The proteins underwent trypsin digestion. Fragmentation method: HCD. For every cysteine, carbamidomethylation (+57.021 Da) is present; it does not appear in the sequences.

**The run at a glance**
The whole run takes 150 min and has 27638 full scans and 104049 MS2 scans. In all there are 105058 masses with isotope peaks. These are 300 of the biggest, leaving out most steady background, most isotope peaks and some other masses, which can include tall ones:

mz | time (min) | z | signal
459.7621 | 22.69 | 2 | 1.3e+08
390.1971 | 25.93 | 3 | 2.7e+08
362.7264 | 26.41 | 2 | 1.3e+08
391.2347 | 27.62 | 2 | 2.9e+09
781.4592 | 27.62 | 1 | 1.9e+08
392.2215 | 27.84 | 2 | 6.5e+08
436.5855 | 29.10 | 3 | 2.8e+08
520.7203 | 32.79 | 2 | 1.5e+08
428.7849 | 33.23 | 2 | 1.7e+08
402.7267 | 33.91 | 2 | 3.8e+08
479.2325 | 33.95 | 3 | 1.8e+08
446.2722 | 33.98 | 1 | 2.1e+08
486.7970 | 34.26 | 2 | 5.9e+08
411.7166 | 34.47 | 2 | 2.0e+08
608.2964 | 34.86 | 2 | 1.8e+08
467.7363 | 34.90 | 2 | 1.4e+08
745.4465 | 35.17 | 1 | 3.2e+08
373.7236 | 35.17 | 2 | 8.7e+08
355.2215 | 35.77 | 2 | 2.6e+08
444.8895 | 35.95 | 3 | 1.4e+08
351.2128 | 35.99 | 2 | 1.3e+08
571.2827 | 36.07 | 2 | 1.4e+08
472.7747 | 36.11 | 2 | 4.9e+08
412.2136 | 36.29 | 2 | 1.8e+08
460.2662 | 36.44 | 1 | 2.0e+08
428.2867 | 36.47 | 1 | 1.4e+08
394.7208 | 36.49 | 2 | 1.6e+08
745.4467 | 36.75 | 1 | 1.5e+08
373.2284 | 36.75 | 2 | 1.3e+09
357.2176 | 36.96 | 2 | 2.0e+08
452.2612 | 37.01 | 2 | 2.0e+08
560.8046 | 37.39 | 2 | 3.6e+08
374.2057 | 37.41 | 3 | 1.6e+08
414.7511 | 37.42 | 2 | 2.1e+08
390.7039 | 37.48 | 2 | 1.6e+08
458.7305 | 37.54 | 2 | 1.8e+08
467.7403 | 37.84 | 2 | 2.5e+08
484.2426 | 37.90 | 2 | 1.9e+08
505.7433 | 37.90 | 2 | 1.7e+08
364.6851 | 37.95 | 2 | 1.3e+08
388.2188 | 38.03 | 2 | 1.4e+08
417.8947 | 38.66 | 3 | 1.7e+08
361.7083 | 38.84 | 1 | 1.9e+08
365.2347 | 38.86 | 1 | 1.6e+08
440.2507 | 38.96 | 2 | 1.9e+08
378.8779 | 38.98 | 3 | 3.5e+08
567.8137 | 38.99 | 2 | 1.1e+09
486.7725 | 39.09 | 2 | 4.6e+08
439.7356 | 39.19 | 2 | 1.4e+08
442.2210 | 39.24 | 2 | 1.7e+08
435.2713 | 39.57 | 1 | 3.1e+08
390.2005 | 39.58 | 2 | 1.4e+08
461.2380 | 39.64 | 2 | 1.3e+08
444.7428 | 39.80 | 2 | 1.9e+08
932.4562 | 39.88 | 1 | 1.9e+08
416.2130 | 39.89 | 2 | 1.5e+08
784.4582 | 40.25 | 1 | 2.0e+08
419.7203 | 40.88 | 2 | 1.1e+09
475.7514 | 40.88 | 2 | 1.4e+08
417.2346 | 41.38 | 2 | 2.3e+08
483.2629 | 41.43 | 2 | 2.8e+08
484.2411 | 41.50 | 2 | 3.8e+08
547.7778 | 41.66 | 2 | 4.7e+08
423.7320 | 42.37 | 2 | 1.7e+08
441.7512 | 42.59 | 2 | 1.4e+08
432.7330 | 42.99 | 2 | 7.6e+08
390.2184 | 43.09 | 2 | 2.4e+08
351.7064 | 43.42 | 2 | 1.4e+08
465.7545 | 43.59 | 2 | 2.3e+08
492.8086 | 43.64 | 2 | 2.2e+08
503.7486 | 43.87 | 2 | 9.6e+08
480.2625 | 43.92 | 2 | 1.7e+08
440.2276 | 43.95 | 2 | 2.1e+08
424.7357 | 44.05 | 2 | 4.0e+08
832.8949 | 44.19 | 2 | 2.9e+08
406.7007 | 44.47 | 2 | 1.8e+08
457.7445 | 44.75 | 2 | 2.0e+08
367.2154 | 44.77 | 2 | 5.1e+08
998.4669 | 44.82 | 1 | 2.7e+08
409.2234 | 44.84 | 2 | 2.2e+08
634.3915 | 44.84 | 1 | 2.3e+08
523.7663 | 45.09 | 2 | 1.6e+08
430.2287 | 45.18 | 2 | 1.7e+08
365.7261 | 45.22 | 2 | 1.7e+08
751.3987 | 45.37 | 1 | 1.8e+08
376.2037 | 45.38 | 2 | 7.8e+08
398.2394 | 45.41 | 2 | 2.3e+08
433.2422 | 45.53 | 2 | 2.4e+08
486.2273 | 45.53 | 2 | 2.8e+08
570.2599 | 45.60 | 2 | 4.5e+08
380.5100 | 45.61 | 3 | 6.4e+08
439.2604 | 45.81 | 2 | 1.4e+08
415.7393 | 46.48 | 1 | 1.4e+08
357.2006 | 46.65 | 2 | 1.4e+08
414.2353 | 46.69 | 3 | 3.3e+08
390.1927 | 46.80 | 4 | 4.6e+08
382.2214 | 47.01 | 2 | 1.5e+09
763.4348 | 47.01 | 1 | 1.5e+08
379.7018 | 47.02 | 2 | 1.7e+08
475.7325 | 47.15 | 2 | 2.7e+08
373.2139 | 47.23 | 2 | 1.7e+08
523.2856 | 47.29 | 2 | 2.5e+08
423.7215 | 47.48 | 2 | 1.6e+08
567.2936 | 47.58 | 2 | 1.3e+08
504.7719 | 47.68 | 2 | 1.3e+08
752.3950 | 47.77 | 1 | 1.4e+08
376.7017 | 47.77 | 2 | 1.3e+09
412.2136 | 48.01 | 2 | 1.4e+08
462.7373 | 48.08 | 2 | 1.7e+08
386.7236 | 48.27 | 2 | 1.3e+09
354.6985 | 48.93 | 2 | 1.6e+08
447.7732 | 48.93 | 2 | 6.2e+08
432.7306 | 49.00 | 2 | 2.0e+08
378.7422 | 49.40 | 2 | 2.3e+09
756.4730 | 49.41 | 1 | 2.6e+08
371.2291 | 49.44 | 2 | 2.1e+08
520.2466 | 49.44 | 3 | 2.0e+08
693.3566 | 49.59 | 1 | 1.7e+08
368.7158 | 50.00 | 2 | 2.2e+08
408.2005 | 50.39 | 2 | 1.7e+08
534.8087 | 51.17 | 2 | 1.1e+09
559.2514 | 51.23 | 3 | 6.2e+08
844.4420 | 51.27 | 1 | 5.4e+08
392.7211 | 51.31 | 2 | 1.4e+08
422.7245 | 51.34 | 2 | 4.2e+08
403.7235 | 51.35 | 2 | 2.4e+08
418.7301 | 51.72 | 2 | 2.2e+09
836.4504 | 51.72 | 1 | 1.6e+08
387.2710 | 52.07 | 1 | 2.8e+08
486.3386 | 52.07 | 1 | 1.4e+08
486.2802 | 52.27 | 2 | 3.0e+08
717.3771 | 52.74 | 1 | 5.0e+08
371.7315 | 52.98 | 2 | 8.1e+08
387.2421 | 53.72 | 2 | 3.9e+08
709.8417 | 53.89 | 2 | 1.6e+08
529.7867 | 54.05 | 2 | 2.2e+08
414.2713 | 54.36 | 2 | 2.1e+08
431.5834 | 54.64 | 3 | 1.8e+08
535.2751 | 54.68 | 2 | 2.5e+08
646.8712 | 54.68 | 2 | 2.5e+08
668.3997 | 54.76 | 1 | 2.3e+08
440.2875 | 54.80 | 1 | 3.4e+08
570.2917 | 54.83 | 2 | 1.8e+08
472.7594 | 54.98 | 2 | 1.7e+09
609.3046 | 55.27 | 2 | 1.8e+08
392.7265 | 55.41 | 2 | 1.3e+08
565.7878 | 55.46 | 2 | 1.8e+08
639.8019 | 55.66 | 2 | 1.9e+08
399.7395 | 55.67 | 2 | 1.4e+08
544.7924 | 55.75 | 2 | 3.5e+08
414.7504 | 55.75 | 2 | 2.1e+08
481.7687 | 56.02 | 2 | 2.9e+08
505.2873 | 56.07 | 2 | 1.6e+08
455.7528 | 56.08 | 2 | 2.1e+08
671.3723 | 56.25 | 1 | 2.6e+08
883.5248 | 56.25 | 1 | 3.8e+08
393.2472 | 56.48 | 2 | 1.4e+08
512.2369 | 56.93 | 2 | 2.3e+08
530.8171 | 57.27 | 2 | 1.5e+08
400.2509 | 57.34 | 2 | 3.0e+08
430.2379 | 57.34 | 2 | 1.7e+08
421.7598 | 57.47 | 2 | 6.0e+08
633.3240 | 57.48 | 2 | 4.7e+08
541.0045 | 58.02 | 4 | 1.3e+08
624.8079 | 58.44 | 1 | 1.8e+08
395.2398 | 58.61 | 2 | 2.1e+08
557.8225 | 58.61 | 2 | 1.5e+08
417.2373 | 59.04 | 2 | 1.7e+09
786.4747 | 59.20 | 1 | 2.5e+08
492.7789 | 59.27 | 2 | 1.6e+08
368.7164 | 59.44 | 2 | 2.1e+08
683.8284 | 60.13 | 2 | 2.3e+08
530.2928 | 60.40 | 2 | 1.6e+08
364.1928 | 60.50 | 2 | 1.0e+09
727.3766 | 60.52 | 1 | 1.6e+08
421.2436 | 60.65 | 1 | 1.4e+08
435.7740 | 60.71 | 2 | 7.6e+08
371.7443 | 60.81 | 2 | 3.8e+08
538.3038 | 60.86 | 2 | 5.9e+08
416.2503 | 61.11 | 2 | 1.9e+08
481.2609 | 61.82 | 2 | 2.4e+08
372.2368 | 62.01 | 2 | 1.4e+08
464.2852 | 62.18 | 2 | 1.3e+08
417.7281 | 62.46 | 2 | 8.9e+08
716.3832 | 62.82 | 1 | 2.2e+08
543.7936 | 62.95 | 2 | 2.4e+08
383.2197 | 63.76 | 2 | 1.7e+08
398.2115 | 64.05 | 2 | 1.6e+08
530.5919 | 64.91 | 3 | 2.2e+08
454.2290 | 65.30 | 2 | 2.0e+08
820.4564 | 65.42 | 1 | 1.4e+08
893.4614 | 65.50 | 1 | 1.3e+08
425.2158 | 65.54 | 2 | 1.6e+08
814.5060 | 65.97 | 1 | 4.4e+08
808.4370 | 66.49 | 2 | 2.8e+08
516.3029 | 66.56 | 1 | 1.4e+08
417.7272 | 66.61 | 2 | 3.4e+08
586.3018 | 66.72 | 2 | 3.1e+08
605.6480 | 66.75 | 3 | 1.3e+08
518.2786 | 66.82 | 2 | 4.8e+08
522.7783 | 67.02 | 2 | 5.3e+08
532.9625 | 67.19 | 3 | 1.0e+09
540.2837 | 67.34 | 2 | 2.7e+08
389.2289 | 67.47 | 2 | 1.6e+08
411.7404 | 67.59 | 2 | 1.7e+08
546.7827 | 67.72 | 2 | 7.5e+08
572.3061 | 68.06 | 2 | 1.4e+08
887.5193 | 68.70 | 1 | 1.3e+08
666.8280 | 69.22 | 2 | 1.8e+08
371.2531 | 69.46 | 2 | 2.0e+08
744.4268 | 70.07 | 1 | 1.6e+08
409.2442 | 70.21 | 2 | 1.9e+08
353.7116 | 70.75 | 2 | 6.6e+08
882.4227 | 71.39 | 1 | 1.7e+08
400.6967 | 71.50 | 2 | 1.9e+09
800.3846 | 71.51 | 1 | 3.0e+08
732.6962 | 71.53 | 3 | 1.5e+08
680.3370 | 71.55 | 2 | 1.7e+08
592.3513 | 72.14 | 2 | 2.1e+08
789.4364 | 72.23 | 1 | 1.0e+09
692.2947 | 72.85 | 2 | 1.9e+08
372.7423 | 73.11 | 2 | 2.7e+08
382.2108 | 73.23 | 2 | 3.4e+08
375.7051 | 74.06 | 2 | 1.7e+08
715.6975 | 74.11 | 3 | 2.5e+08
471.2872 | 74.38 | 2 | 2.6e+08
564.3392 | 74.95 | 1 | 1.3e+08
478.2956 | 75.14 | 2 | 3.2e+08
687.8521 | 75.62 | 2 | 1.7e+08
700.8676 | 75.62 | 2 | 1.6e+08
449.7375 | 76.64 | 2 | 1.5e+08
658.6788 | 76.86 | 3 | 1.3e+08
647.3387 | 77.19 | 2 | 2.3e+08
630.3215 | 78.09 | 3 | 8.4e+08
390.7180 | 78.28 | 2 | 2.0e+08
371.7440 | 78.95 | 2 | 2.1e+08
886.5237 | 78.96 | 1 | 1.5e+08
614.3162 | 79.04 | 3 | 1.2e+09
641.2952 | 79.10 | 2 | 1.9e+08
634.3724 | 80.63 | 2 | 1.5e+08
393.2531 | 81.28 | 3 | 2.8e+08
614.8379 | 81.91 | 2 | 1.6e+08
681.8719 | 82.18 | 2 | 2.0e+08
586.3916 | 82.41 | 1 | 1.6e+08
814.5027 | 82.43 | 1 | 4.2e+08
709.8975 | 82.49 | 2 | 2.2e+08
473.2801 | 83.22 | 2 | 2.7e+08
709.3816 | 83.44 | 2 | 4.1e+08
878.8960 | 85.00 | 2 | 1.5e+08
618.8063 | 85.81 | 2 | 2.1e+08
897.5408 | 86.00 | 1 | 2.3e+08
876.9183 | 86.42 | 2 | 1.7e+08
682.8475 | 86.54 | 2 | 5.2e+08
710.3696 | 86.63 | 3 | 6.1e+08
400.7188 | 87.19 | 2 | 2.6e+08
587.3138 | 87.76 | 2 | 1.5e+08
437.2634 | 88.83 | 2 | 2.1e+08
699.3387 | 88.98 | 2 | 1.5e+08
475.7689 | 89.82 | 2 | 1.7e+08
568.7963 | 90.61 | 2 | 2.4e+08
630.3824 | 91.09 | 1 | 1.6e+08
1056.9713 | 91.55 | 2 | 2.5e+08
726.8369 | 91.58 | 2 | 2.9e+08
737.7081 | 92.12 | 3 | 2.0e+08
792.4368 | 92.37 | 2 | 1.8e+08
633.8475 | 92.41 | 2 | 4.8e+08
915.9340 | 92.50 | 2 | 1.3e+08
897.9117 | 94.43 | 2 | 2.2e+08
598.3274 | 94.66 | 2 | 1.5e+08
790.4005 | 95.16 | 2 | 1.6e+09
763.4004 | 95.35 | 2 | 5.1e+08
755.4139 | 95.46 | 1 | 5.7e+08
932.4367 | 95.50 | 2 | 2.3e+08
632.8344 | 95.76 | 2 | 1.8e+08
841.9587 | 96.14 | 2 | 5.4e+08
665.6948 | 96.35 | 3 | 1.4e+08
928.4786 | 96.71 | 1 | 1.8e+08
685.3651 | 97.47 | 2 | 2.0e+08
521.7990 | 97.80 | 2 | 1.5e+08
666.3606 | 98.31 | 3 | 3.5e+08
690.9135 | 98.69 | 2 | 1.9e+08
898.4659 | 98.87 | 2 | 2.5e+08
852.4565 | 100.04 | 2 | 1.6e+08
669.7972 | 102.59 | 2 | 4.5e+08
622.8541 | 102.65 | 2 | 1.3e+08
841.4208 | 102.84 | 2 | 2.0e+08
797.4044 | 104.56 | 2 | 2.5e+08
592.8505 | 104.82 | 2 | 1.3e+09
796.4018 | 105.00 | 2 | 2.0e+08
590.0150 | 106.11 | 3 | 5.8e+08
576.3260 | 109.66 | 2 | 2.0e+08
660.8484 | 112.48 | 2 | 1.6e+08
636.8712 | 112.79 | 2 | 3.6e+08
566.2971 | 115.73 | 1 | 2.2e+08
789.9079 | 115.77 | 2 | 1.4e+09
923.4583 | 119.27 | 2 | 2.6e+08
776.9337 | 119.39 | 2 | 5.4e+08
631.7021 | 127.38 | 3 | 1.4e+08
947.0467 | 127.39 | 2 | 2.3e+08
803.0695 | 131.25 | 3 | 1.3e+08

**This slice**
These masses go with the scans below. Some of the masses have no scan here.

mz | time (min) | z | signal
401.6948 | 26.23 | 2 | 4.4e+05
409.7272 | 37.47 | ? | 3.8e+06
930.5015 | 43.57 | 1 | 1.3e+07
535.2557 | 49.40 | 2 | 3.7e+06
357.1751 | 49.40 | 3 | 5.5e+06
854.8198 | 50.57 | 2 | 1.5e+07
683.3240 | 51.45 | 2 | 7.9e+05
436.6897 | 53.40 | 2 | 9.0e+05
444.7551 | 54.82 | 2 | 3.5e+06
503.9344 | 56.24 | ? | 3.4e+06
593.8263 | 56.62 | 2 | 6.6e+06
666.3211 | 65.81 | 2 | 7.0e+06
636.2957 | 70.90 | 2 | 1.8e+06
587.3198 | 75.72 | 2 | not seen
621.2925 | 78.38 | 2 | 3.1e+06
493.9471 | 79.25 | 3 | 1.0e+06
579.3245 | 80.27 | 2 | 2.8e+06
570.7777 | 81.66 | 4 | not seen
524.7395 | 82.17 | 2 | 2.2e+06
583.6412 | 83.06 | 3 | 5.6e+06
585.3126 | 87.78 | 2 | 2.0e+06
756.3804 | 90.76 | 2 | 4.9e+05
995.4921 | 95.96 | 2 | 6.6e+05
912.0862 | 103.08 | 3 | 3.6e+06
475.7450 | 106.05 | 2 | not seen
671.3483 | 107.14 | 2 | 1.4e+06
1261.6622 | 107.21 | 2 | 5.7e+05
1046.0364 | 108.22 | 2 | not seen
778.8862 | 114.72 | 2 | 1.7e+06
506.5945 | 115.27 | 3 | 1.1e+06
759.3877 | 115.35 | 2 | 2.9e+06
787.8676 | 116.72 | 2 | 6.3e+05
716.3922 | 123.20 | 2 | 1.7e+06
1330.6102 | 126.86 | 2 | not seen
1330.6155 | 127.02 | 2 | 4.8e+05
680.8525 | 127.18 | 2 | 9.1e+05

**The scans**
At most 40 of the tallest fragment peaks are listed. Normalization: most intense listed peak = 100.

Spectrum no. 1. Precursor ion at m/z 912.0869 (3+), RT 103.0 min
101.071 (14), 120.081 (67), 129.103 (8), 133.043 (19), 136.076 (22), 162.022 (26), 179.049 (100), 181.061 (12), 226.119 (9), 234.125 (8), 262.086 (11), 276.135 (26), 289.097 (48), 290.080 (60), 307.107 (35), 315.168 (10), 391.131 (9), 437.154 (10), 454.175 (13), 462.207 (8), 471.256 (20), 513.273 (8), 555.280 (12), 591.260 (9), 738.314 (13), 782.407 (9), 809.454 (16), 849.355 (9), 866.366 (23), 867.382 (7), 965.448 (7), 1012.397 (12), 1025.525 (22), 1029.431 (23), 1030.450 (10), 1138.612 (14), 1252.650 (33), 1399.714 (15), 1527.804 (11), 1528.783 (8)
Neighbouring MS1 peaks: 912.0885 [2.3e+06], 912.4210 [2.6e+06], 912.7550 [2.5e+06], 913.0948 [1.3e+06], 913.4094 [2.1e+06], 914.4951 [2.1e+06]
What it could be: unidentified

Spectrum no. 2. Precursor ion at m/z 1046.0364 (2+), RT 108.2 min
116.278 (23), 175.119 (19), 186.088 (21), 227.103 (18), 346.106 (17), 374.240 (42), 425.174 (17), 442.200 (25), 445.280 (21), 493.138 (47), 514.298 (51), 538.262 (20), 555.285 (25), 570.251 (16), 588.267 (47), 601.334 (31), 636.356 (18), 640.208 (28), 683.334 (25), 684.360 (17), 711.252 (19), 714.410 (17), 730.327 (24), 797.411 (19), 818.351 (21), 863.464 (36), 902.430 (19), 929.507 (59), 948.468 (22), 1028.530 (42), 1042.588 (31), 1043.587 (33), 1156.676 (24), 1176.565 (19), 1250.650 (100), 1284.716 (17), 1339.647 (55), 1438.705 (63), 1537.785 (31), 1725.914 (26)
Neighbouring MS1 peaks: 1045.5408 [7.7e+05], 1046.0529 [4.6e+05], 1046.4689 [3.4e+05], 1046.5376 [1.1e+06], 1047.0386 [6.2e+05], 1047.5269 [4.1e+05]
What it could be:
- YTTPTDQQ(deam)LISQLSPELR	likely
Peak assignments: {"y1": 175.119, "y4": 514.298, "y5": 601.334, "y6": 714.410, "y15(2+)": 863.464, "y8": 929.507, "y9": 1042.588, "y9 13C": 1043.587, "y11": 1284.716, "y15": 1725.914}

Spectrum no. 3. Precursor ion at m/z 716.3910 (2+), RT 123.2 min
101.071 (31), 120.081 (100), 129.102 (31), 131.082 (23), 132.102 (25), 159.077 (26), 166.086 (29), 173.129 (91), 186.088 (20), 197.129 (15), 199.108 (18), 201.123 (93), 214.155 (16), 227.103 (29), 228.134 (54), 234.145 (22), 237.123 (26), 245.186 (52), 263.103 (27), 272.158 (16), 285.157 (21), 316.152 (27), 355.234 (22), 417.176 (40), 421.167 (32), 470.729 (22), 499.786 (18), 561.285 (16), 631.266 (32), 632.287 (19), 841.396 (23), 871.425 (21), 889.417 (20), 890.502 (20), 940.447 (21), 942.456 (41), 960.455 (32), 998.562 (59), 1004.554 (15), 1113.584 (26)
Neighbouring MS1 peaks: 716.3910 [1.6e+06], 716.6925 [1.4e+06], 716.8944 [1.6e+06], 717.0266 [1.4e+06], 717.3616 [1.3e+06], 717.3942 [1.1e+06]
What it could be:
- SLATSGDSLGAVQLL	confident
Peak assignments: {"imm Q": 101.071, "y1": 132.102, "a2": 173.129, "b2": 201.123, "internal GAV": 228.134, "y2": 245.186, "b3": 272.158, "internal DSL": 316.152, "y3-H2O": 355.234, "b7": 632.287, "b10-H2O": 871.425, "b10": 889.417, "b11-H2O": 942.456, "b11": 960.455}

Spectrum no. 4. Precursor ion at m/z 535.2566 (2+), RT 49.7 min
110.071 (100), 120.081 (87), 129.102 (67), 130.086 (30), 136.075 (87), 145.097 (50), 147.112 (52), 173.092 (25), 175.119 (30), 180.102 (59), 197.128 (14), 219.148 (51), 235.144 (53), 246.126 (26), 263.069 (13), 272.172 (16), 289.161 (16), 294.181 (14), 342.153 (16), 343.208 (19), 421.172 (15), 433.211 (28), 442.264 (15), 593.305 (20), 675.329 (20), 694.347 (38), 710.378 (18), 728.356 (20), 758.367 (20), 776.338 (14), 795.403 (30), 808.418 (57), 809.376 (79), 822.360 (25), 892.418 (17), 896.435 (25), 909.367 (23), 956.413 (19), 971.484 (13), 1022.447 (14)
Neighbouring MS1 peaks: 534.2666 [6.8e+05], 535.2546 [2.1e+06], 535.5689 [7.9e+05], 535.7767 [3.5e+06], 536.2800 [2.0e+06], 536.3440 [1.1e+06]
What it could be:
- FGHAYEAFK	confident
Peak assignments: {"imm H": 110.071, "imm F": 120.081, "y1-H2O": 129.102, "y1-NH3": 130.086, "imm Y": 136.075, "y1": 147.112, "y2": 294.181, "b3": 342.153, "y7(2+)": 433.211, "y6": 728.356, "b7": 776.338}

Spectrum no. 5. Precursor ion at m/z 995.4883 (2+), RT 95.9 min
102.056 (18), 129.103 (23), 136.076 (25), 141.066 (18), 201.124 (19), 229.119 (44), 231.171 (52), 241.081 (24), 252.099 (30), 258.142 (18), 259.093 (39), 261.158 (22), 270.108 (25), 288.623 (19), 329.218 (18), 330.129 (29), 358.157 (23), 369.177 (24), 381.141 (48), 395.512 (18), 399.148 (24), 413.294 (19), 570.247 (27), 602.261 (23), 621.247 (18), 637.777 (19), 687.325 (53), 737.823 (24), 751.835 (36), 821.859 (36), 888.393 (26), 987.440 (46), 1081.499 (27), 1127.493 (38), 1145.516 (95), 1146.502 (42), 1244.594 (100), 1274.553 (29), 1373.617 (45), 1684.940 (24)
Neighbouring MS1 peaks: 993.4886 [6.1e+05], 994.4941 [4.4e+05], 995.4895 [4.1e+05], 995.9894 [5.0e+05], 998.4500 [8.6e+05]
What it could be:
- VESTYGHNVSAVEEASVVL	probable
Peak assignments: {"imm E": 102.056, "imm Y": 136.076, "a2": 201.124, "b2": 229.119, "y2": 231.171, "internal EE-H2O": 241.081, "internal EE": 259.093, "internal EEA": 330.129, "b13(2+)": 687.325, "b14(2+)": 751.835, "b16-H2O(2+)": 821.859, "b8": 888.393, "b9": 987.440, "b11-H2O": 1127.493, "b11": 1145.516, "b12": 1244.594, "b13": 1373.617}

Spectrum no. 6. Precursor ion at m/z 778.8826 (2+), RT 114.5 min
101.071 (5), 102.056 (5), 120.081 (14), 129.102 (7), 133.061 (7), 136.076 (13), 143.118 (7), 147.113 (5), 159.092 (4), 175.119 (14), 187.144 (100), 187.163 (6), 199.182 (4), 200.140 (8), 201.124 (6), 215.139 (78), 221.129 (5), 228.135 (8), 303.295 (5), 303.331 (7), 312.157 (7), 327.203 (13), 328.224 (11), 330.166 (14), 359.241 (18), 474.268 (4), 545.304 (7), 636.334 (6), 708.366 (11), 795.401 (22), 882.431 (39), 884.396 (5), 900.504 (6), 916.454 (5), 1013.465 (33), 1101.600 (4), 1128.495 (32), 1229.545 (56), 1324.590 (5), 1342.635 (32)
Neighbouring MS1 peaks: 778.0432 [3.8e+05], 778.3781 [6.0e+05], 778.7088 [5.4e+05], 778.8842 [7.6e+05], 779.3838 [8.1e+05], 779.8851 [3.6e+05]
What it could be:
- TILTDMSSYADALR	confident
Peak assignments: {"imm Y": 136.076, "y1": 175.119, "a2": 187.144, "b2": 215.139, "internal LTD-H2O": 312.157, "b3": 328.224, "internal LTD": 330.166, "y3": 359.241, "y4": 474.268, "y5": 545.304, "y6": 708.366, "y7": 795.401, "y8": 882.431, "y9": 1013.465, "y10": 1128.495, "y11": 1229.545, "y12": 1342.635}

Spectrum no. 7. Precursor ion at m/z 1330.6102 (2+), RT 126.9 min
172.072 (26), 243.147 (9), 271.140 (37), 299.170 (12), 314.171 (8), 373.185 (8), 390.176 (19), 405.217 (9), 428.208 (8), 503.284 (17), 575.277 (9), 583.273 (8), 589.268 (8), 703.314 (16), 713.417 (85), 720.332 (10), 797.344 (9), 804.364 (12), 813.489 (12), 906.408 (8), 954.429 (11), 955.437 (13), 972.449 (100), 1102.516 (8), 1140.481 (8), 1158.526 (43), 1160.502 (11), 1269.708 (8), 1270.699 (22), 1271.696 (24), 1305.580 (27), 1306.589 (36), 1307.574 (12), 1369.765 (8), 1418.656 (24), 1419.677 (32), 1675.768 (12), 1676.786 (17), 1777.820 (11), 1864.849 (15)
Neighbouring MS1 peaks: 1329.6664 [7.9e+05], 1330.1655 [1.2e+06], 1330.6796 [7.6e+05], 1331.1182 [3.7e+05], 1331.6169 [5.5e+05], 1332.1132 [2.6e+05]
What it could be:
- GNVFTDYSTGSILFGEPATNAQHSF	probable
Peak assignments: {"b2": 172.072, "a3": 243.147, "b3": 271.140, "y3": 390.176, "y5": 589.268, "y6": 703.314, "b7": 797.344, "y7": 804.364, "y9-H2O": 954.429, "y9-NH3": 955.437, "y9": 972.449, "y11": 1158.526, "y12": 1305.580, "y12 13C": 1306.589, "y13": 1418.656}

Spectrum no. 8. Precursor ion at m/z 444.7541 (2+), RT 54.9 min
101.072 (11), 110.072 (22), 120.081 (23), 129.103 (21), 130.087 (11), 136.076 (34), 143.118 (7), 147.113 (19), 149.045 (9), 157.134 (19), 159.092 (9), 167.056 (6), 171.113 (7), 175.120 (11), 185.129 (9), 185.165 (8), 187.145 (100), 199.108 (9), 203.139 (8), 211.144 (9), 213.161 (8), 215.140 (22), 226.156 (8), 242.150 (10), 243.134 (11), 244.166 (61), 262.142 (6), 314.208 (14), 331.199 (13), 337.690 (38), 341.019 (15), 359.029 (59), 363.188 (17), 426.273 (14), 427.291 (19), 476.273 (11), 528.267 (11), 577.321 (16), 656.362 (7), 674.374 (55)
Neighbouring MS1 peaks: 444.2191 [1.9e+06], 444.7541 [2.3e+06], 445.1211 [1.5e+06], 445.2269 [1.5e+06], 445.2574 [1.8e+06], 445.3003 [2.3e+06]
What it could be:
- TLPTITDK	confident
Peak assignments: {"y1-H2O": 129.103, "y1-NH3": 130.087, "y1": 147.113, "a2": 187.145, "b2": 215.140, "y2": 262.142, "y6(2+)": 337.690, "y3": 363.188, "y4": 476.273, "internal PTITD": 528.267, "y5": 577.321, "y6-H2O": 656.362, "y6": 674.374}

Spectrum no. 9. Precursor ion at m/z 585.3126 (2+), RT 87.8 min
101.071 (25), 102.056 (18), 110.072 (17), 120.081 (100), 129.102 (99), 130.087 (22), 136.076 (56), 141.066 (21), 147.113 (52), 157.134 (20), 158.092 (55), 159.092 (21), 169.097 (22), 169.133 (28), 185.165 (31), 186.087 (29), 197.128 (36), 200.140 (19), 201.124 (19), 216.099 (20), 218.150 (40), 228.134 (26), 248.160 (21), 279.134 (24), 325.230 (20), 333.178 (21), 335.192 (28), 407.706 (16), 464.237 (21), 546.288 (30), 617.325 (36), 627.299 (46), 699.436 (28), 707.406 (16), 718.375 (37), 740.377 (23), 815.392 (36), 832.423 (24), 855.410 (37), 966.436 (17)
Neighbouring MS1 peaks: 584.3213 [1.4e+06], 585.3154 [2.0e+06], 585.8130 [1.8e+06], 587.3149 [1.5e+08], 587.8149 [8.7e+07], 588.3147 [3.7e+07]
What it could be:
- (pyro)-QLLNTANVDAK	confident
Peak assignments: {"imm Q": 101.071, "y1-H2O": 129.102, "y1-NH3": 130.087, "y1": 147.113, "a2": 197.128, "y2-H2O": 200.140, "y2-NH3": 201.124, "y2": 218.150, "y3": 333.178, "y8-H2O(2+)": 407.706, "y5": 546.288, "y6": 617.325, "y7": 718.375, "y8-NH3": 815.392, "y8": 832.423}

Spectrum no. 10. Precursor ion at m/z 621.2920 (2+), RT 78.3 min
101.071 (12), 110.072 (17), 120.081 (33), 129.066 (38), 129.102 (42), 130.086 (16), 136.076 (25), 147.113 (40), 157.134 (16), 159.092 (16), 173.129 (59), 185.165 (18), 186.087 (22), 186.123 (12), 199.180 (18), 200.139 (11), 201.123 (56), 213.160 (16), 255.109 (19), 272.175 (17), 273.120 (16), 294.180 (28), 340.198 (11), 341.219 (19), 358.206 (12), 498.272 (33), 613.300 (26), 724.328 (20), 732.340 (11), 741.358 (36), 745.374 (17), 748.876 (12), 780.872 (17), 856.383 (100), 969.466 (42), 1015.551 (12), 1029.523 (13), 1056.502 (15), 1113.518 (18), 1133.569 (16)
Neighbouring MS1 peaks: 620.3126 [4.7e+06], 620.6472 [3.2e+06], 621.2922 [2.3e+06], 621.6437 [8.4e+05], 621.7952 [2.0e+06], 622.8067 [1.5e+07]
What it could be:
- AGGSLDQDGFFK	confident
Peak assignments: {"a2": 101.071, "imm F": 120.081, "b2": 129.066, "y1-H2O": 129.102, "y1-NH3": 130.086, "y1": 147.113, "internal SL-CO": 173.129, "b3": 186.087, "internal SL": 201.123, "b4-H2O": 255.109, "b4": 273.120, "y2": 294.180, "y4": 498.272, "y5": 613.300, "y6-NH3": 724.328, "y6": 741.358, "y7": 856.383, "y8": 969.466, "y9": 1056.502, "y10": 1113.518}

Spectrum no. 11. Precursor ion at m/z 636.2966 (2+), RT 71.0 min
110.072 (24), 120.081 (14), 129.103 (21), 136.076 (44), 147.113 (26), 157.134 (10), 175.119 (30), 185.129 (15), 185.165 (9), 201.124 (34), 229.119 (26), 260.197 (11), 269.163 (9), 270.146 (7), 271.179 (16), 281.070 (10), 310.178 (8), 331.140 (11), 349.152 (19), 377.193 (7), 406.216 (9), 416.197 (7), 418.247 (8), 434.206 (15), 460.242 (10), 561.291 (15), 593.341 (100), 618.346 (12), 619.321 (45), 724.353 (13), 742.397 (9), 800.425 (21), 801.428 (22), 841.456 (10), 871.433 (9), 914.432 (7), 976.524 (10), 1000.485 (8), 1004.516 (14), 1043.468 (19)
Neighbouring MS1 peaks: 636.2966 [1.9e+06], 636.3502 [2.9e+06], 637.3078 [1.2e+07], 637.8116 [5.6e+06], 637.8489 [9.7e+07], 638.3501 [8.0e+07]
What it could be:
- VEEW(kyn)YGEDLK	probable
Peak assignments: {"y1-H2O": 129.103, "imm Y": 136.076, "y1": 147.113, "a2": 201.124, "b2": 229.119, "y2": 260.197, "y5": 561.291, "y6": 724.353, "y7": 914.432, "y8": 1043.468}

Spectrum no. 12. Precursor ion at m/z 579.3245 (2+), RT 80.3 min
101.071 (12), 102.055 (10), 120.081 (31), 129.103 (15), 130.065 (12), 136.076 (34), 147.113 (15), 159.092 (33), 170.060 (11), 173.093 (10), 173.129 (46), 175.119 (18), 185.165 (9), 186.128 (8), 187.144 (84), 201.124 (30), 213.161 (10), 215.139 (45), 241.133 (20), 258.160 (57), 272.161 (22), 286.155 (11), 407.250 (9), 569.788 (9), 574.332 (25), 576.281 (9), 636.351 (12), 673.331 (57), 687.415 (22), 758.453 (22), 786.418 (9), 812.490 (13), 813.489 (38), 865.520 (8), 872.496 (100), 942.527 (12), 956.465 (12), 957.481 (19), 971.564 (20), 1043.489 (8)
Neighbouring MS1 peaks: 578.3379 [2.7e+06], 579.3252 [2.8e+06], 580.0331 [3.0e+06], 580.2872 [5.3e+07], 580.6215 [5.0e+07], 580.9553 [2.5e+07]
What it could be:
- WVNAIQSAIR	confident
Peak assignments: {"imm Q": 101.071, "imm W": 159.092, "y1": 175.119, "a2": 258.160, "internal SAI": 272.161, "b2": 286.155, "y5": 574.332, "y6": 687.415, "y7": 758.453, "y8": 872.496, "y9": 971.564}

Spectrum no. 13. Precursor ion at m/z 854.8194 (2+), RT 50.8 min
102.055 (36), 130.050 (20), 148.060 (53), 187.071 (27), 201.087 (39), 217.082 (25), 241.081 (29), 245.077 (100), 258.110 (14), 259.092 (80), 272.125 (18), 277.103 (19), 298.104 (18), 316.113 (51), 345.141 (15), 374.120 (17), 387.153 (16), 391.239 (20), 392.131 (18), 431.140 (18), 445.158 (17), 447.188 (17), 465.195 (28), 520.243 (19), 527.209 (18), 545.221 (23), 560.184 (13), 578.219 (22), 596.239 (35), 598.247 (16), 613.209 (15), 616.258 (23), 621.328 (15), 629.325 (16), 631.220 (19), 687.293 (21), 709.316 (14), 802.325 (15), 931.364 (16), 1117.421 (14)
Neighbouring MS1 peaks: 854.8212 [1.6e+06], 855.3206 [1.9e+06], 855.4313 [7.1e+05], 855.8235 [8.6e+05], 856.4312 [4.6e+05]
What it could be:
- AEASGEAADEADEADEE	confident
Peak assignments: {"imm E": 102.055, "y1-H2O": 130.050, "y1": 148.060, "internal GE": 187.071, "b2": 201.087, "internal DE-CO": 217.082, "internal DE": 245.077, "internal GEA": 258.110, "y2-H2O": 259.092, "b3": 272.125, "y2": 277.103, "internal ADE-H2O": 298.104, "internal ADE": 316.113, "internal EASG": 345.141, "y3-H2O": 374.120, "internal EAAD": 387.153, "y3": 392.131, "internal DEAD": 431.140, "y4-H2O": 445.158, "b6-H2O": 527.209, "b6": 545.221, "b7-H2O": 598.247, "b7": 616.258, "b8": 687.293, "b9": 802.325, "b10": 931.364, "b12": 1117.421}

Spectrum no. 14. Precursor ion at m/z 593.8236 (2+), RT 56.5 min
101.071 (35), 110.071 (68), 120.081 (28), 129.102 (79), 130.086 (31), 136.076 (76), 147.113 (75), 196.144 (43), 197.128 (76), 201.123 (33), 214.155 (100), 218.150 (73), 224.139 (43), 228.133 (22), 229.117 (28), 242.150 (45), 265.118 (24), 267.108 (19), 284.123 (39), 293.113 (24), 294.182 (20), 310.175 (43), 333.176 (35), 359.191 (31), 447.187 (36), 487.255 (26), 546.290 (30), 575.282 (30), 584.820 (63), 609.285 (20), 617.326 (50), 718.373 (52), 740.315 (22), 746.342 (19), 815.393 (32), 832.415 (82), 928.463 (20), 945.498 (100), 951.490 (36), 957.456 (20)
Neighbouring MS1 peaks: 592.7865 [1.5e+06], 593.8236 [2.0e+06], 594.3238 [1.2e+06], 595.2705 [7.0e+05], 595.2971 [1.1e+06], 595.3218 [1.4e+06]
Relative to scan 9, this peptide measures about 17.02 Da heavier. Shared peaks include that scan's y1, y2, y3, y5, y6, y7 and y8.
What it could be:
- QLLNTANVDAK	confident
Peak assignments: {"a1": 101.071, "y1-H2O": 129.102, "y1-NH3": 130.086, "y1": 147.113, "y2-NH3": 201.123, "a2": 214.155, "y2": 218.150, "b2-H2O": 224.139, "internal LN": 228.133, "b2": 242.150, "y3": 333.176, "y5": 546.290, "precursor-H2O(2+)": 584.820, "y6": 617.326, "y7": 718.373, "y8-NH3": 815.393, "y8": 832.415, "y9": 945.498, "b9-H2O": 951.490}

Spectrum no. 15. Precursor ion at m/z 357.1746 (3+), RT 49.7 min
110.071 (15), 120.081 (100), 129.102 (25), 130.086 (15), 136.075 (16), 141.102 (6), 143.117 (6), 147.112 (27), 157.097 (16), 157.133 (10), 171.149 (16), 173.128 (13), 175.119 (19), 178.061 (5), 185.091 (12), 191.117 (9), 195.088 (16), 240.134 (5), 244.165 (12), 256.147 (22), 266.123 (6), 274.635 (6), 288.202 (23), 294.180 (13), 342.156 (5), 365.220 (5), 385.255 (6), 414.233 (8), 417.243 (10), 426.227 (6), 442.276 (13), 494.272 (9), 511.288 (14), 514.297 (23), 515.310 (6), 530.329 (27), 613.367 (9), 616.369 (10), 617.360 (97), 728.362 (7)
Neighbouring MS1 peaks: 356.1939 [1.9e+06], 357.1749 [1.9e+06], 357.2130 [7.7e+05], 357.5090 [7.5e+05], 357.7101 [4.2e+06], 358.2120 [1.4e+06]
The same neutral mass as scan 4, in a different charge state and at about the same time. The peaks in common include that scan's b3, y1, y2 and y6.
What it could be:
- FGHAYEAFK	confident
Peak assignments: {"imm H": 110.071, "imm F": 120.081, "y1-H2O": 129.102, "y1-NH3": 130.086, "imm Y": 136.075, "y1": 147.112, "internal GHA": 266.123, "y2": 294.180, "b3": 342.156, "y3": 365.220, "y6": 728.362}

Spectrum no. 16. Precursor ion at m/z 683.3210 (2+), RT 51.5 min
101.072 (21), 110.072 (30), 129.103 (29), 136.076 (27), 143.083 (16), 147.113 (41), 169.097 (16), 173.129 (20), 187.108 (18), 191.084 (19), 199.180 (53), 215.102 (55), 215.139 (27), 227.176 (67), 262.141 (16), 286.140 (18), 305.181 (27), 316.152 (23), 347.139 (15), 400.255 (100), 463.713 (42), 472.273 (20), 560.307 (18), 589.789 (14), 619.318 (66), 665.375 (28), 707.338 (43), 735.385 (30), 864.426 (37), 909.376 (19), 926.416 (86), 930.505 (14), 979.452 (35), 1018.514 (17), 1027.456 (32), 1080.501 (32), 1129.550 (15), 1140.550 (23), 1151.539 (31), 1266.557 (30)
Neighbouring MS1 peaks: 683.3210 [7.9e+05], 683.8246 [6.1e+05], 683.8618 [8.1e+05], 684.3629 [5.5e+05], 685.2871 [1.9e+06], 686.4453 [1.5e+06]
What it could be:
- VDATDESATSLEK	confident
Peak assignments: {"y1-H2O": 129.103, "y1": 147.113, "a2": 187.108, "b2": 215.102, "b3": 286.140, "y7": 735.385, "y8": 864.426, "y9": 979.452, "y10": 1080.501, "y11": 1151.539, "y12": 1266.557}

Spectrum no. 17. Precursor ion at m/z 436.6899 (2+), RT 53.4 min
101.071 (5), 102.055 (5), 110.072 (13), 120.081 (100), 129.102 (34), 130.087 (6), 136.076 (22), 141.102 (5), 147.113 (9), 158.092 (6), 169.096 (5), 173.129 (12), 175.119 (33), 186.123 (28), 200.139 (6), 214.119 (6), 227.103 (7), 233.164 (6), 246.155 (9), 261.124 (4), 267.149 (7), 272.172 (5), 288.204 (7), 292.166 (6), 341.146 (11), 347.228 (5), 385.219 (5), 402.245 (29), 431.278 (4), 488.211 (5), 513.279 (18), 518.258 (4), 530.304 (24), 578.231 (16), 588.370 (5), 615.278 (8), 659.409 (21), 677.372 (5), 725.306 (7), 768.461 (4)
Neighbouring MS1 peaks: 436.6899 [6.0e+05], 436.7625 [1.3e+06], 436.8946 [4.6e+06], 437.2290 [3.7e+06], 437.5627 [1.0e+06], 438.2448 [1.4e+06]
What it could be:
- FFGCDAR	probable
Peak assignments: {"imm F": 120.081, "y1-NH3": 158.092, "y1": 175.119, "y2": 246.155, "a2": 267.149, "y5": 578.231, "y6": 725.306}

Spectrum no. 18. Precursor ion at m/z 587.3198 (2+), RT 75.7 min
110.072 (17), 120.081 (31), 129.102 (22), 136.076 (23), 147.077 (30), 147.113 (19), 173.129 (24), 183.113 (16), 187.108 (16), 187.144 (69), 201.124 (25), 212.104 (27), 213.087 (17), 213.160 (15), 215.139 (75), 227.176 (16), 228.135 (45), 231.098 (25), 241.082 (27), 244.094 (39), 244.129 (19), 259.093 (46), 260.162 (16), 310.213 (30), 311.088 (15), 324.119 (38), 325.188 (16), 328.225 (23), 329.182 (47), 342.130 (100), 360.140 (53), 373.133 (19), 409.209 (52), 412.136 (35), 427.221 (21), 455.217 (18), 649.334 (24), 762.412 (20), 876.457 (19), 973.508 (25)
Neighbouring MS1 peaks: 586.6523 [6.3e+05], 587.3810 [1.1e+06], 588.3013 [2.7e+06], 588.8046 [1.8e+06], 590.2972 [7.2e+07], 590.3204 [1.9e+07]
What it could be:
- VTPNLFTPER	probable
Peak assignments: {"imm F": 120.081, "a2": 173.129, "b2-H2O": 183.113, "b2": 201.124, "y5": 649.334, "y6": 762.412, "y7": 876.457, "y8": 973.508}

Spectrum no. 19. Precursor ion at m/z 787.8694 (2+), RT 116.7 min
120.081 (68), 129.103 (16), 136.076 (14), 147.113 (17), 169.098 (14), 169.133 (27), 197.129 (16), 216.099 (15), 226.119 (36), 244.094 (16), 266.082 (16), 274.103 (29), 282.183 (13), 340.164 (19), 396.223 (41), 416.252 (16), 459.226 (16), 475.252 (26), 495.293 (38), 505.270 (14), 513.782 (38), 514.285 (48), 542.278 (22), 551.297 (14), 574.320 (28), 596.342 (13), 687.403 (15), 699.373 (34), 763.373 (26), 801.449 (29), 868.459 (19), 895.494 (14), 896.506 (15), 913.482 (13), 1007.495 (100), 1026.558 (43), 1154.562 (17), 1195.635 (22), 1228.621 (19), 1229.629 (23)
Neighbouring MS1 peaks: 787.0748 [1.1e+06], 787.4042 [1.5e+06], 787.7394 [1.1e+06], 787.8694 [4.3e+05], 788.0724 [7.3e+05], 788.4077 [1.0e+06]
What it could be:
- SDAFFPFPDNVYR	likely
Peak assignments: {"imm F": 120.081, "imm Y": 136.076, "b3": 274.103, "y4": 551.297, "y6": 763.373, "y8": 1007.495, "y9": 1154.562}

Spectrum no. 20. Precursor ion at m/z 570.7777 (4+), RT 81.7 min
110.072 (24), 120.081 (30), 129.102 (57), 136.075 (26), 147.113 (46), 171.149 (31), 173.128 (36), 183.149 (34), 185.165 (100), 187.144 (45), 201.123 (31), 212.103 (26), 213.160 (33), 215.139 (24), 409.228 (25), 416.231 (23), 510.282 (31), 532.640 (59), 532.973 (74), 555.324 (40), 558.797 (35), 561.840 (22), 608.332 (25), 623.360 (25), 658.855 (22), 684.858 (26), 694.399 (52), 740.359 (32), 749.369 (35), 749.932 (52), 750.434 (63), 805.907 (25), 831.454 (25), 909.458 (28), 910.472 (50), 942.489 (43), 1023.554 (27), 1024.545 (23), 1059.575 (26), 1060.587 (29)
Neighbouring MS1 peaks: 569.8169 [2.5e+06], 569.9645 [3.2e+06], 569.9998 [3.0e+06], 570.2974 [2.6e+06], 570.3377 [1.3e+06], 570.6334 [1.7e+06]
What it could be:
- GGVECTVTCTVGDLHAITPHR	probable
Peak assignments: {"imm H": 110.072, "y3": 409.228, "y7(2+)": 416.231, "y4": 510.282, "y10(2+)": 558.797, "y11(2+)": 608.332, "y5": 623.360, "y12(2+)": 658.855, "y6": 694.399, "y7": 831.454, "y9": 1059.575, "y9 13C": 1060.587}

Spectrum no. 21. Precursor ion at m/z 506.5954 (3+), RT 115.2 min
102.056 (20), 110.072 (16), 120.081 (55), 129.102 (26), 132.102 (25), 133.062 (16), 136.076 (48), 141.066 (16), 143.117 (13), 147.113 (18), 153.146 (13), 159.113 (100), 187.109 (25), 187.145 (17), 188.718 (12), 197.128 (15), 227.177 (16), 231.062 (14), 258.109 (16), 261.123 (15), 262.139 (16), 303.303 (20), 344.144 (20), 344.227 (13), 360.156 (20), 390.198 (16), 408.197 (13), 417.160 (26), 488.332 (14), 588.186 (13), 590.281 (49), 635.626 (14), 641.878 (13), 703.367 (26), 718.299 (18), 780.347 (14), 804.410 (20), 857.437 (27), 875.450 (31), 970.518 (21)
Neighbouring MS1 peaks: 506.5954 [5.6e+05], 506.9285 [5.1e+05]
What it could be:
- SVDDIIATLAENEK	confident
Peak assignments: {"imm E": 102.056, "y1-H2O": 129.102, "y1": 147.113, "a2": 159.113, "b2": 187.109, "internal DDI": 344.144, "y3": 390.198, "b4": 417.160, "y5": 590.281, "y6": 703.367, "y7": 804.410, "y8-H2O": 857.437, "y8": 875.450, "y9-H2O": 970.518}

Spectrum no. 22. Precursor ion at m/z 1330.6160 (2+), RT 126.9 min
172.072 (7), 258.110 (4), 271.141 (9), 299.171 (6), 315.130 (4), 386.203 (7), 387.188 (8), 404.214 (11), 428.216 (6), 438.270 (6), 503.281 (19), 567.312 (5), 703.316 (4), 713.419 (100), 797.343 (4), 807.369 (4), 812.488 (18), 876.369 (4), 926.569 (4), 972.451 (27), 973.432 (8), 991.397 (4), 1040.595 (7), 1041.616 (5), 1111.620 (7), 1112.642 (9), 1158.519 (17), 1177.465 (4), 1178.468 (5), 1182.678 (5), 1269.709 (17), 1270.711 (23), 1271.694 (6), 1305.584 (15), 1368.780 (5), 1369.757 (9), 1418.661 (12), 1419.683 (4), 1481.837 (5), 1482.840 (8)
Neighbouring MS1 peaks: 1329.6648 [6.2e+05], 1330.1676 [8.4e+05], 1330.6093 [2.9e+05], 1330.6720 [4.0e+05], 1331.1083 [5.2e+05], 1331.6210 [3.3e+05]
The same precursor as scan 7 and at about the same time. Shared peaks include scan 7's b2, b3, b7, y6, y9, y11, y12 and y13.
What it could be:
- GNVFTDYSTGSILFGEPATNAQHSF	probable
Peak assignments: {"b2": 172.072, "b3": 271.141, "y6": 703.316, "b7": 797.343, "y9": 972.451, "y11": 1158.519, "y12": 1305.584, "y13": 1418.661}

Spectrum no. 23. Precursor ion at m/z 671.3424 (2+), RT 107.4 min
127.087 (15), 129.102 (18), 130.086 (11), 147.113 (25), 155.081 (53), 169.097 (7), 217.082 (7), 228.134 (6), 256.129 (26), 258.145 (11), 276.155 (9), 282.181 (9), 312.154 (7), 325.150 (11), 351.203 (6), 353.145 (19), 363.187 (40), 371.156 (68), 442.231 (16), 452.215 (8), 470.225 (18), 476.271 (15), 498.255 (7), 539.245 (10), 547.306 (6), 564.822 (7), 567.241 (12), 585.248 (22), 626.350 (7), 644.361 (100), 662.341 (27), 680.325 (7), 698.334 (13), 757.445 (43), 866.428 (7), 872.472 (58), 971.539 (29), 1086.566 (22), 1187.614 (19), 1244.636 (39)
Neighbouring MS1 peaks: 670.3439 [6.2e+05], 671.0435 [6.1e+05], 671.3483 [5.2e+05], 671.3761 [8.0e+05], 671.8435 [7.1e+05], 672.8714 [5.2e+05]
What it could be:
- PGTDVDLPALSEK	probable
Peak assignments: {"a2": 127.087, "y1-H2O": 129.102, "y1-NH3": 130.086, "y1": 147.113, "b2": 155.081, "internal PA": 169.097, "internal TD": 217.082, "a3": 228.134, "b3": 256.129, "y2-H2O": 258.145, "y2": 276.155, "internal LPA": 282.181, "b4-H2O": 353.145, "y3": 363.187, "b4": 371.156, "a5": 442.231, "b5-H2O": 452.215, "b5": 470.225, "y4": 476.271, "internal PALSE": 498.255, "y5": 547.306, "b6-H2O": 567.241, "b6": 585.248, "y6-H2O": 626.350, "y6": 644.361, "precursor-H2O(2+)": 662.341, "b7-H2O": 680.325, "b7": 698.334, "y7": 757.445, "b9": 866.428, "y8": 872.472, "y9": 971.539, "y10": 1086.566, "y11": 1187.614, "y12": 1244.636}

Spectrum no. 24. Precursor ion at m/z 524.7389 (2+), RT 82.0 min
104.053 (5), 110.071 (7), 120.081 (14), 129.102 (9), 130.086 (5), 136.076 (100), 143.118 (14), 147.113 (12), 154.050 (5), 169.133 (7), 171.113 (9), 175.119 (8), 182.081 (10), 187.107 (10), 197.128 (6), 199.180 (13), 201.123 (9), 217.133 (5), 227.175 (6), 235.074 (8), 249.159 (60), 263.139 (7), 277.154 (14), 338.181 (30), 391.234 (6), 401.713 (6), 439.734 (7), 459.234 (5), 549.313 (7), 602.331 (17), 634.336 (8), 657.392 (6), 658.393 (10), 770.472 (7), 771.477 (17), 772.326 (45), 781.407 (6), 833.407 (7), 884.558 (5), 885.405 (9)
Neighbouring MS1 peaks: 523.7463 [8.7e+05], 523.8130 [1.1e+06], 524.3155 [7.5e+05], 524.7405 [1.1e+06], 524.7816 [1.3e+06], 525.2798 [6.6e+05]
What it could be:
- YLGFDDYR	confident
Peak assignments: {"imm F": 120.081, "imm Y": 136.076, "internal LG-CO": 143.118, "internal LG": 171.113, "y1": 175.119, "a2": 249.159, "b2": 277.154, "y2": 338.181, "y6": 772.326, "y7": 885.405}

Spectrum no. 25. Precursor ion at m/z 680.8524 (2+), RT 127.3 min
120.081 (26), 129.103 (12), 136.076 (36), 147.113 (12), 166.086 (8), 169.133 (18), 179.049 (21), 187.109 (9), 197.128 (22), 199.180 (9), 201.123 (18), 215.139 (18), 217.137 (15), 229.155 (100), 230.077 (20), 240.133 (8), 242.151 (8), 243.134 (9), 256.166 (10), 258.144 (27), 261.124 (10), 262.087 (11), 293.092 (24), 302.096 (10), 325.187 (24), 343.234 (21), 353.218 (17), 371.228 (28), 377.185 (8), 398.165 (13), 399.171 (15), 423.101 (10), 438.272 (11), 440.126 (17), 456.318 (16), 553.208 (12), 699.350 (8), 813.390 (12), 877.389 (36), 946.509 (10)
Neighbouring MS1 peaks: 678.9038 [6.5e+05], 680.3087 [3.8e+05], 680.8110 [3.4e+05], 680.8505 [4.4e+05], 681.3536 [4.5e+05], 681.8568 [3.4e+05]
What it could be:
- ISLGLPVGAIM(ox)NC	confident
Peak assignments: {"y1": 179.049, "b2": 201.123, "internal SLG-H2O": 240.133, "internal GAI": 242.151, "internal SLG": 258.144, "y2": 293.092, "internal PVGA": 325.187, "a4": 343.234, "b4-H2O": 353.218, "b4": 371.228, "y3-NH3": 423.101, "internal PVGAI": 438.272, "y3": 440.126, "y4": 553.208, "y8-CH4SO": 813.390, "y8": 877.389}

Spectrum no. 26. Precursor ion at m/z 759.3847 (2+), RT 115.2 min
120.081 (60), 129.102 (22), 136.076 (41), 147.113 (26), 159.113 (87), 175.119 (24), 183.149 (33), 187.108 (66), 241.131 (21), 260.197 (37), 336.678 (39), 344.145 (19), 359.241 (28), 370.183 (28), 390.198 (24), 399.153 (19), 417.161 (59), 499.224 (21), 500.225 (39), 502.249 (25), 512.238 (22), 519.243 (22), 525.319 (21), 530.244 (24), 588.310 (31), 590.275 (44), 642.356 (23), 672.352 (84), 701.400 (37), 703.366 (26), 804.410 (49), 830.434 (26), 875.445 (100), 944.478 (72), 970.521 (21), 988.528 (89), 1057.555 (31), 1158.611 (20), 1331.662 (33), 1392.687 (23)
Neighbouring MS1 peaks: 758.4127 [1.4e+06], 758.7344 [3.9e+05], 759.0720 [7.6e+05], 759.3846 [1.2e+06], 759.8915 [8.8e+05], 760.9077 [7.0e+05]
Same neutral mass as scan 21, at another charge and at about the same time. Recurring here: scan 21's b2, b4, y1, y3, y5, y6, y7 and y8.
What it could be:
- SVDDIIATLAENEK	confident
Peak assignments: {"y1-H2O": 129.102, "y1": 147.113, "a2": 159.113, "b2": 187.108, "internal DDI": 344.145, "y3": 390.198, "b4-H2O": 399.153, "b4": 417.161, "a5": 502.249, "b5-H2O": 512.238, "y4": 519.243, "b5": 530.244, "y5": 590.275, "y6": 703.366, "y7": 804.410, "y8": 875.445, "y9-H2O": 970.521, "y9": 988.528, "y12": 1331.662}

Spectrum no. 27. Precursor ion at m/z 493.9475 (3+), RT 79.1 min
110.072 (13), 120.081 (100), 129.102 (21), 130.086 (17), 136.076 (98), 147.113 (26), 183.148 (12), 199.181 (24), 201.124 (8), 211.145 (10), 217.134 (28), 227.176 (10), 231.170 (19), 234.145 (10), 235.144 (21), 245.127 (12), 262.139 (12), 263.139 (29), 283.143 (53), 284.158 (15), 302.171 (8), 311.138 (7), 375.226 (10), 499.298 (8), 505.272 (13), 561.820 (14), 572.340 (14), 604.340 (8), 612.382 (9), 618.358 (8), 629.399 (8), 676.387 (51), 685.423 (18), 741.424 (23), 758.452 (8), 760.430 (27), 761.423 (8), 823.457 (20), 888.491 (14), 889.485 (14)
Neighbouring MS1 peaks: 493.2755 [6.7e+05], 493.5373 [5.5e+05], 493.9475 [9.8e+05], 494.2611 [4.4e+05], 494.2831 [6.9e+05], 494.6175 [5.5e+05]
What it could be:
- FPLIGGHEGAGVVVK	probable
Peak assignments: {"imm H": 110.072, "imm F": 120.081, "y1-H2O": 129.102, "y1-NH3": 130.086, "y1": 147.113, "a2": 217.134, "b2": 245.127, "y11(2+)": 505.272, "y12(2+)": 561.820, "y7-NH3": 612.382, "y13(2+)": 618.358, "y7": 629.399, "y8-NH3": 741.424, "y8": 758.452}

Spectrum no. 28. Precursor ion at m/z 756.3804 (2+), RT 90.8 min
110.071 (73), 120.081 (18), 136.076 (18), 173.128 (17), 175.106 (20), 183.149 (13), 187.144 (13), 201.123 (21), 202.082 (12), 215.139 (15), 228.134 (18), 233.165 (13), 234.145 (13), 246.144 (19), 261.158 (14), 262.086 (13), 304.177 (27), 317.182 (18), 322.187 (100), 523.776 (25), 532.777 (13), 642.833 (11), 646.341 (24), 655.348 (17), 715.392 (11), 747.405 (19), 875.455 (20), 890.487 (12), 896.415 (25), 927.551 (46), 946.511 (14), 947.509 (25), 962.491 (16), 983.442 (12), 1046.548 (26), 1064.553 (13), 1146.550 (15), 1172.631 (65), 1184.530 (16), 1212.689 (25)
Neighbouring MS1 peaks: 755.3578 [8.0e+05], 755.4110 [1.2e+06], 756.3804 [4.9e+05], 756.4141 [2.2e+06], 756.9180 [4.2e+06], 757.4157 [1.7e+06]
What it could be:
- LTLSNSPTAMFDSK	probable
Peak assignments: {"imm F": 120.081, "a2": 187.144, "b2": 215.139, "y2": 234.145, "y8": 896.415, "y9": 983.442, "b11-NH3": 1146.550, "y11": 1184.530}

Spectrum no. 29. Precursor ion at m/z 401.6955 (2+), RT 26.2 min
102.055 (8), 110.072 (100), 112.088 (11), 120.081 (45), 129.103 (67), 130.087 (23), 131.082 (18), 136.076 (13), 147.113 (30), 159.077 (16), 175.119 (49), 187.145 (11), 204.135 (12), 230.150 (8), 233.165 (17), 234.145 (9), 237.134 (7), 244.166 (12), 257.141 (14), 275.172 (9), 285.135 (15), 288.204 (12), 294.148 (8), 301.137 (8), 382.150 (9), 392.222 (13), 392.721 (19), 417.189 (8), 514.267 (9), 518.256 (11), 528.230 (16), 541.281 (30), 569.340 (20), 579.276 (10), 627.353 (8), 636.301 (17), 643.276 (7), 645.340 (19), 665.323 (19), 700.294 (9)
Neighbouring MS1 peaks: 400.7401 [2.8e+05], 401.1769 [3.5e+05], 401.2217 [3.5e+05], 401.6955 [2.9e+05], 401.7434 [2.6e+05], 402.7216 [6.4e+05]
What it could be:
- HFDQAGK	confident
Peak assignments: {"imm H": 110.072, "imm F": 120.081, "y1-H2O": 129.103, "y1-NH3": 130.087, "y1": 147.113, "y2": 204.135, "a2": 257.141, "y3": 275.172, "b2": 285.135, "b3-H2O": 382.150, "y5": 518.256, "b4": 528.230, "y6": 665.323}

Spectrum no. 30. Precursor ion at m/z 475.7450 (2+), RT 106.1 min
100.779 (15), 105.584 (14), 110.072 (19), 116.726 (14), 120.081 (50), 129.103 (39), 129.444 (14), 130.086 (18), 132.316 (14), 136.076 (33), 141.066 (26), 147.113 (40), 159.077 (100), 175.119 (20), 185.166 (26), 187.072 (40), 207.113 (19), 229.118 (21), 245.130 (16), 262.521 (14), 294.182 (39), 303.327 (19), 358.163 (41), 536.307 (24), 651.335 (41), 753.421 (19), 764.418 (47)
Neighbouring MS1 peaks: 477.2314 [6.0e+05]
What it could be:
- DALDELFK	confident
Peak assignments: {"imm F": 120.081, "y1-H2O": 129.103, "y1-NH3": 130.086, "y1": 147.113, "a2": 159.077, "b2": 187.072, "internal LD": 229.118, "y2": 294.182, "internal LDE": 358.163, "y4": 536.307, "y5": 651.335, "y6": 764.418}

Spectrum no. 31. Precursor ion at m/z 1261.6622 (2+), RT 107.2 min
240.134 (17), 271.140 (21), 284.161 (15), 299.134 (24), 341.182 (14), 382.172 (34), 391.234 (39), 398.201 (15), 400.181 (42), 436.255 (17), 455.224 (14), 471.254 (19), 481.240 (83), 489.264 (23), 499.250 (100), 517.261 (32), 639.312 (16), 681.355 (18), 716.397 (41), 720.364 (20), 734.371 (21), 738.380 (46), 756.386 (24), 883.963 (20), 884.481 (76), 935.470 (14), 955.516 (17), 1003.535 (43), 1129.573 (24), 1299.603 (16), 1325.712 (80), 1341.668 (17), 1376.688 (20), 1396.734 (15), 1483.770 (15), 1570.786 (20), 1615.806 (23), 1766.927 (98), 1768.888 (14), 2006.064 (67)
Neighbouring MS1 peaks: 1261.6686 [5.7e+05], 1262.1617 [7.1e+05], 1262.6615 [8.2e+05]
What it could be:
- TGGTTVPAAPVSSAPVSSAPAPLDPFK	probable
Peak assignments: {"internal PAA": 240.134, "internal PVS": 284.161, "b4-H2O": 299.134, "y3": 391.234, "b5-H2O": 400.181, "internal PAAPV": 436.255, "a6": 489.264, "b6-H2O": 499.250, "b6": 517.261, "y6": 716.397, "b9-H2O": 738.380, "b9": 756.386, "y18(2+)": 883.963, "y8": 884.481, "y9": 955.516, "y21(2+)": 1003.535, "y11": 1129.573, "y13": 1325.712, "y14": 1396.734, "y15": 1483.770, "y16": 1570.786, "y18": 1766.927, "y21": 2006.064}

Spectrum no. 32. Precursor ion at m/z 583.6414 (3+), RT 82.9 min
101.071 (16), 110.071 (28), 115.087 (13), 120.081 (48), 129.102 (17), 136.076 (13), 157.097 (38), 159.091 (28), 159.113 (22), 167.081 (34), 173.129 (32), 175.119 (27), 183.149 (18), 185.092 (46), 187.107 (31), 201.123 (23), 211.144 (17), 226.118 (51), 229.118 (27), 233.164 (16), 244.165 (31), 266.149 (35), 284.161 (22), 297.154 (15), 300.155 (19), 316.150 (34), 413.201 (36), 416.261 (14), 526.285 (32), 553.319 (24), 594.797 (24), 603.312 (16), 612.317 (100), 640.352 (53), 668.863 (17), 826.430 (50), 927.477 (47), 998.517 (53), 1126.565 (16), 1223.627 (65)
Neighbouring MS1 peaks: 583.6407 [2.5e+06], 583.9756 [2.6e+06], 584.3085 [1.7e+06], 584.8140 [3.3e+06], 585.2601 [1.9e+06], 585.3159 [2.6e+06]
What it could be:
- PSVELPQATWSHLQR	confident
Peak assignments: {"imm Q": 101.071, "imm H": 110.071, "a2": 157.097, "imm W": 159.091, "internal SV-CO": 159.113, "b2-H2O": 167.081, "y1": 175.119, "internal LP-CO": 183.149, "b2": 185.092, "internal SV": 187.107, "internal VE-CO": 201.123, "internal LP": 211.144, "internal PQ": 226.118, "internal VE": 229.118, "b3-H2O": 266.149, "b3": 284.161, "internal PQA": 297.154, "internal SVE": 316.150, "b4": 413.201, "y3": 416.261, "b5": 526.285, "y4": 553.319, "y10-H2O(2+)": 603.312, "y10(2+)": 612.317, "y5": 640.352, "y11(2+)": 668.863, "y6": 826.430, "y7": 927.477, "y8": 998.517, "y9": 1126.565, "y10": 1223.627}

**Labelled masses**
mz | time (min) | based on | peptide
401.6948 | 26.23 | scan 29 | HFDQAGK
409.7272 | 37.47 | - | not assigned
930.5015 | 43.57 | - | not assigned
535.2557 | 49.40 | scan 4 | FGHAYEAFK
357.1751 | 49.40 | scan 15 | FGHAYEAFK
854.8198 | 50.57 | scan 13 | AEASGEAADEADEADEE
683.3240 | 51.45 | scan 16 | VDATDESATSLEK
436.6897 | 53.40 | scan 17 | FFGCDAR
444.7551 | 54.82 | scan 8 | TLPTITDK
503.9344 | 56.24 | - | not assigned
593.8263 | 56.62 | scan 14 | QLLNTANVDAK
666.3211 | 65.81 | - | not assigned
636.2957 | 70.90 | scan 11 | VEEW(kyn)YGEDLK
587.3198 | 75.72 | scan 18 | VTPNLFTPER
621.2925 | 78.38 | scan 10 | AGGSLDQDGFFK
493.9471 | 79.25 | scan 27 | FPLIGGHEGAGVVVK
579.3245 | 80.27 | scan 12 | WVNAIQSAIR
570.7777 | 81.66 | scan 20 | GGVECTVTCTVGDLHAITPHR
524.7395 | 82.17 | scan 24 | YLGFDDYR
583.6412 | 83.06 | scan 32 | PSVELPQATWSHLQR
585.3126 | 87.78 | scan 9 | (pyro)-QLLNTANVDAK
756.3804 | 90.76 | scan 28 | LTLSNSPTAMFDSK
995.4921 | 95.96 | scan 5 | VESTYGHNVSAVEEASVVL
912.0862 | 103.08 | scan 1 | not assigned
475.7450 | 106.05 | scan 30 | DALDELFK
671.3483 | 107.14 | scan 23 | PGTDVDLPALSEK
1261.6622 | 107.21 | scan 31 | TGGTTVPAAPVSSAPVSSAPAPLDPFK
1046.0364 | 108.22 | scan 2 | YTTPTDQQ(deam)LISQLSPELR (uncertain)
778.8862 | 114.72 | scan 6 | TILTDMSSYADALR
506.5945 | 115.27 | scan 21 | SVDDIIATLAENEK
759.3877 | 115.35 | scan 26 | SVDDIIATLAENEK
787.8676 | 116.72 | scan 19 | SDAFFPFPDNVYR (uncertain)
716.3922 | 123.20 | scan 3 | SLATSGDSLGAVQLL
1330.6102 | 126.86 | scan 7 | GNVFTDYSTGSILFGEPATNAQHSF
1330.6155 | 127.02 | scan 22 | GNVFTDYSTGSILFGEPATNAQHSF
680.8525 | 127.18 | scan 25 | ISLGLPVGAIM(ox)NC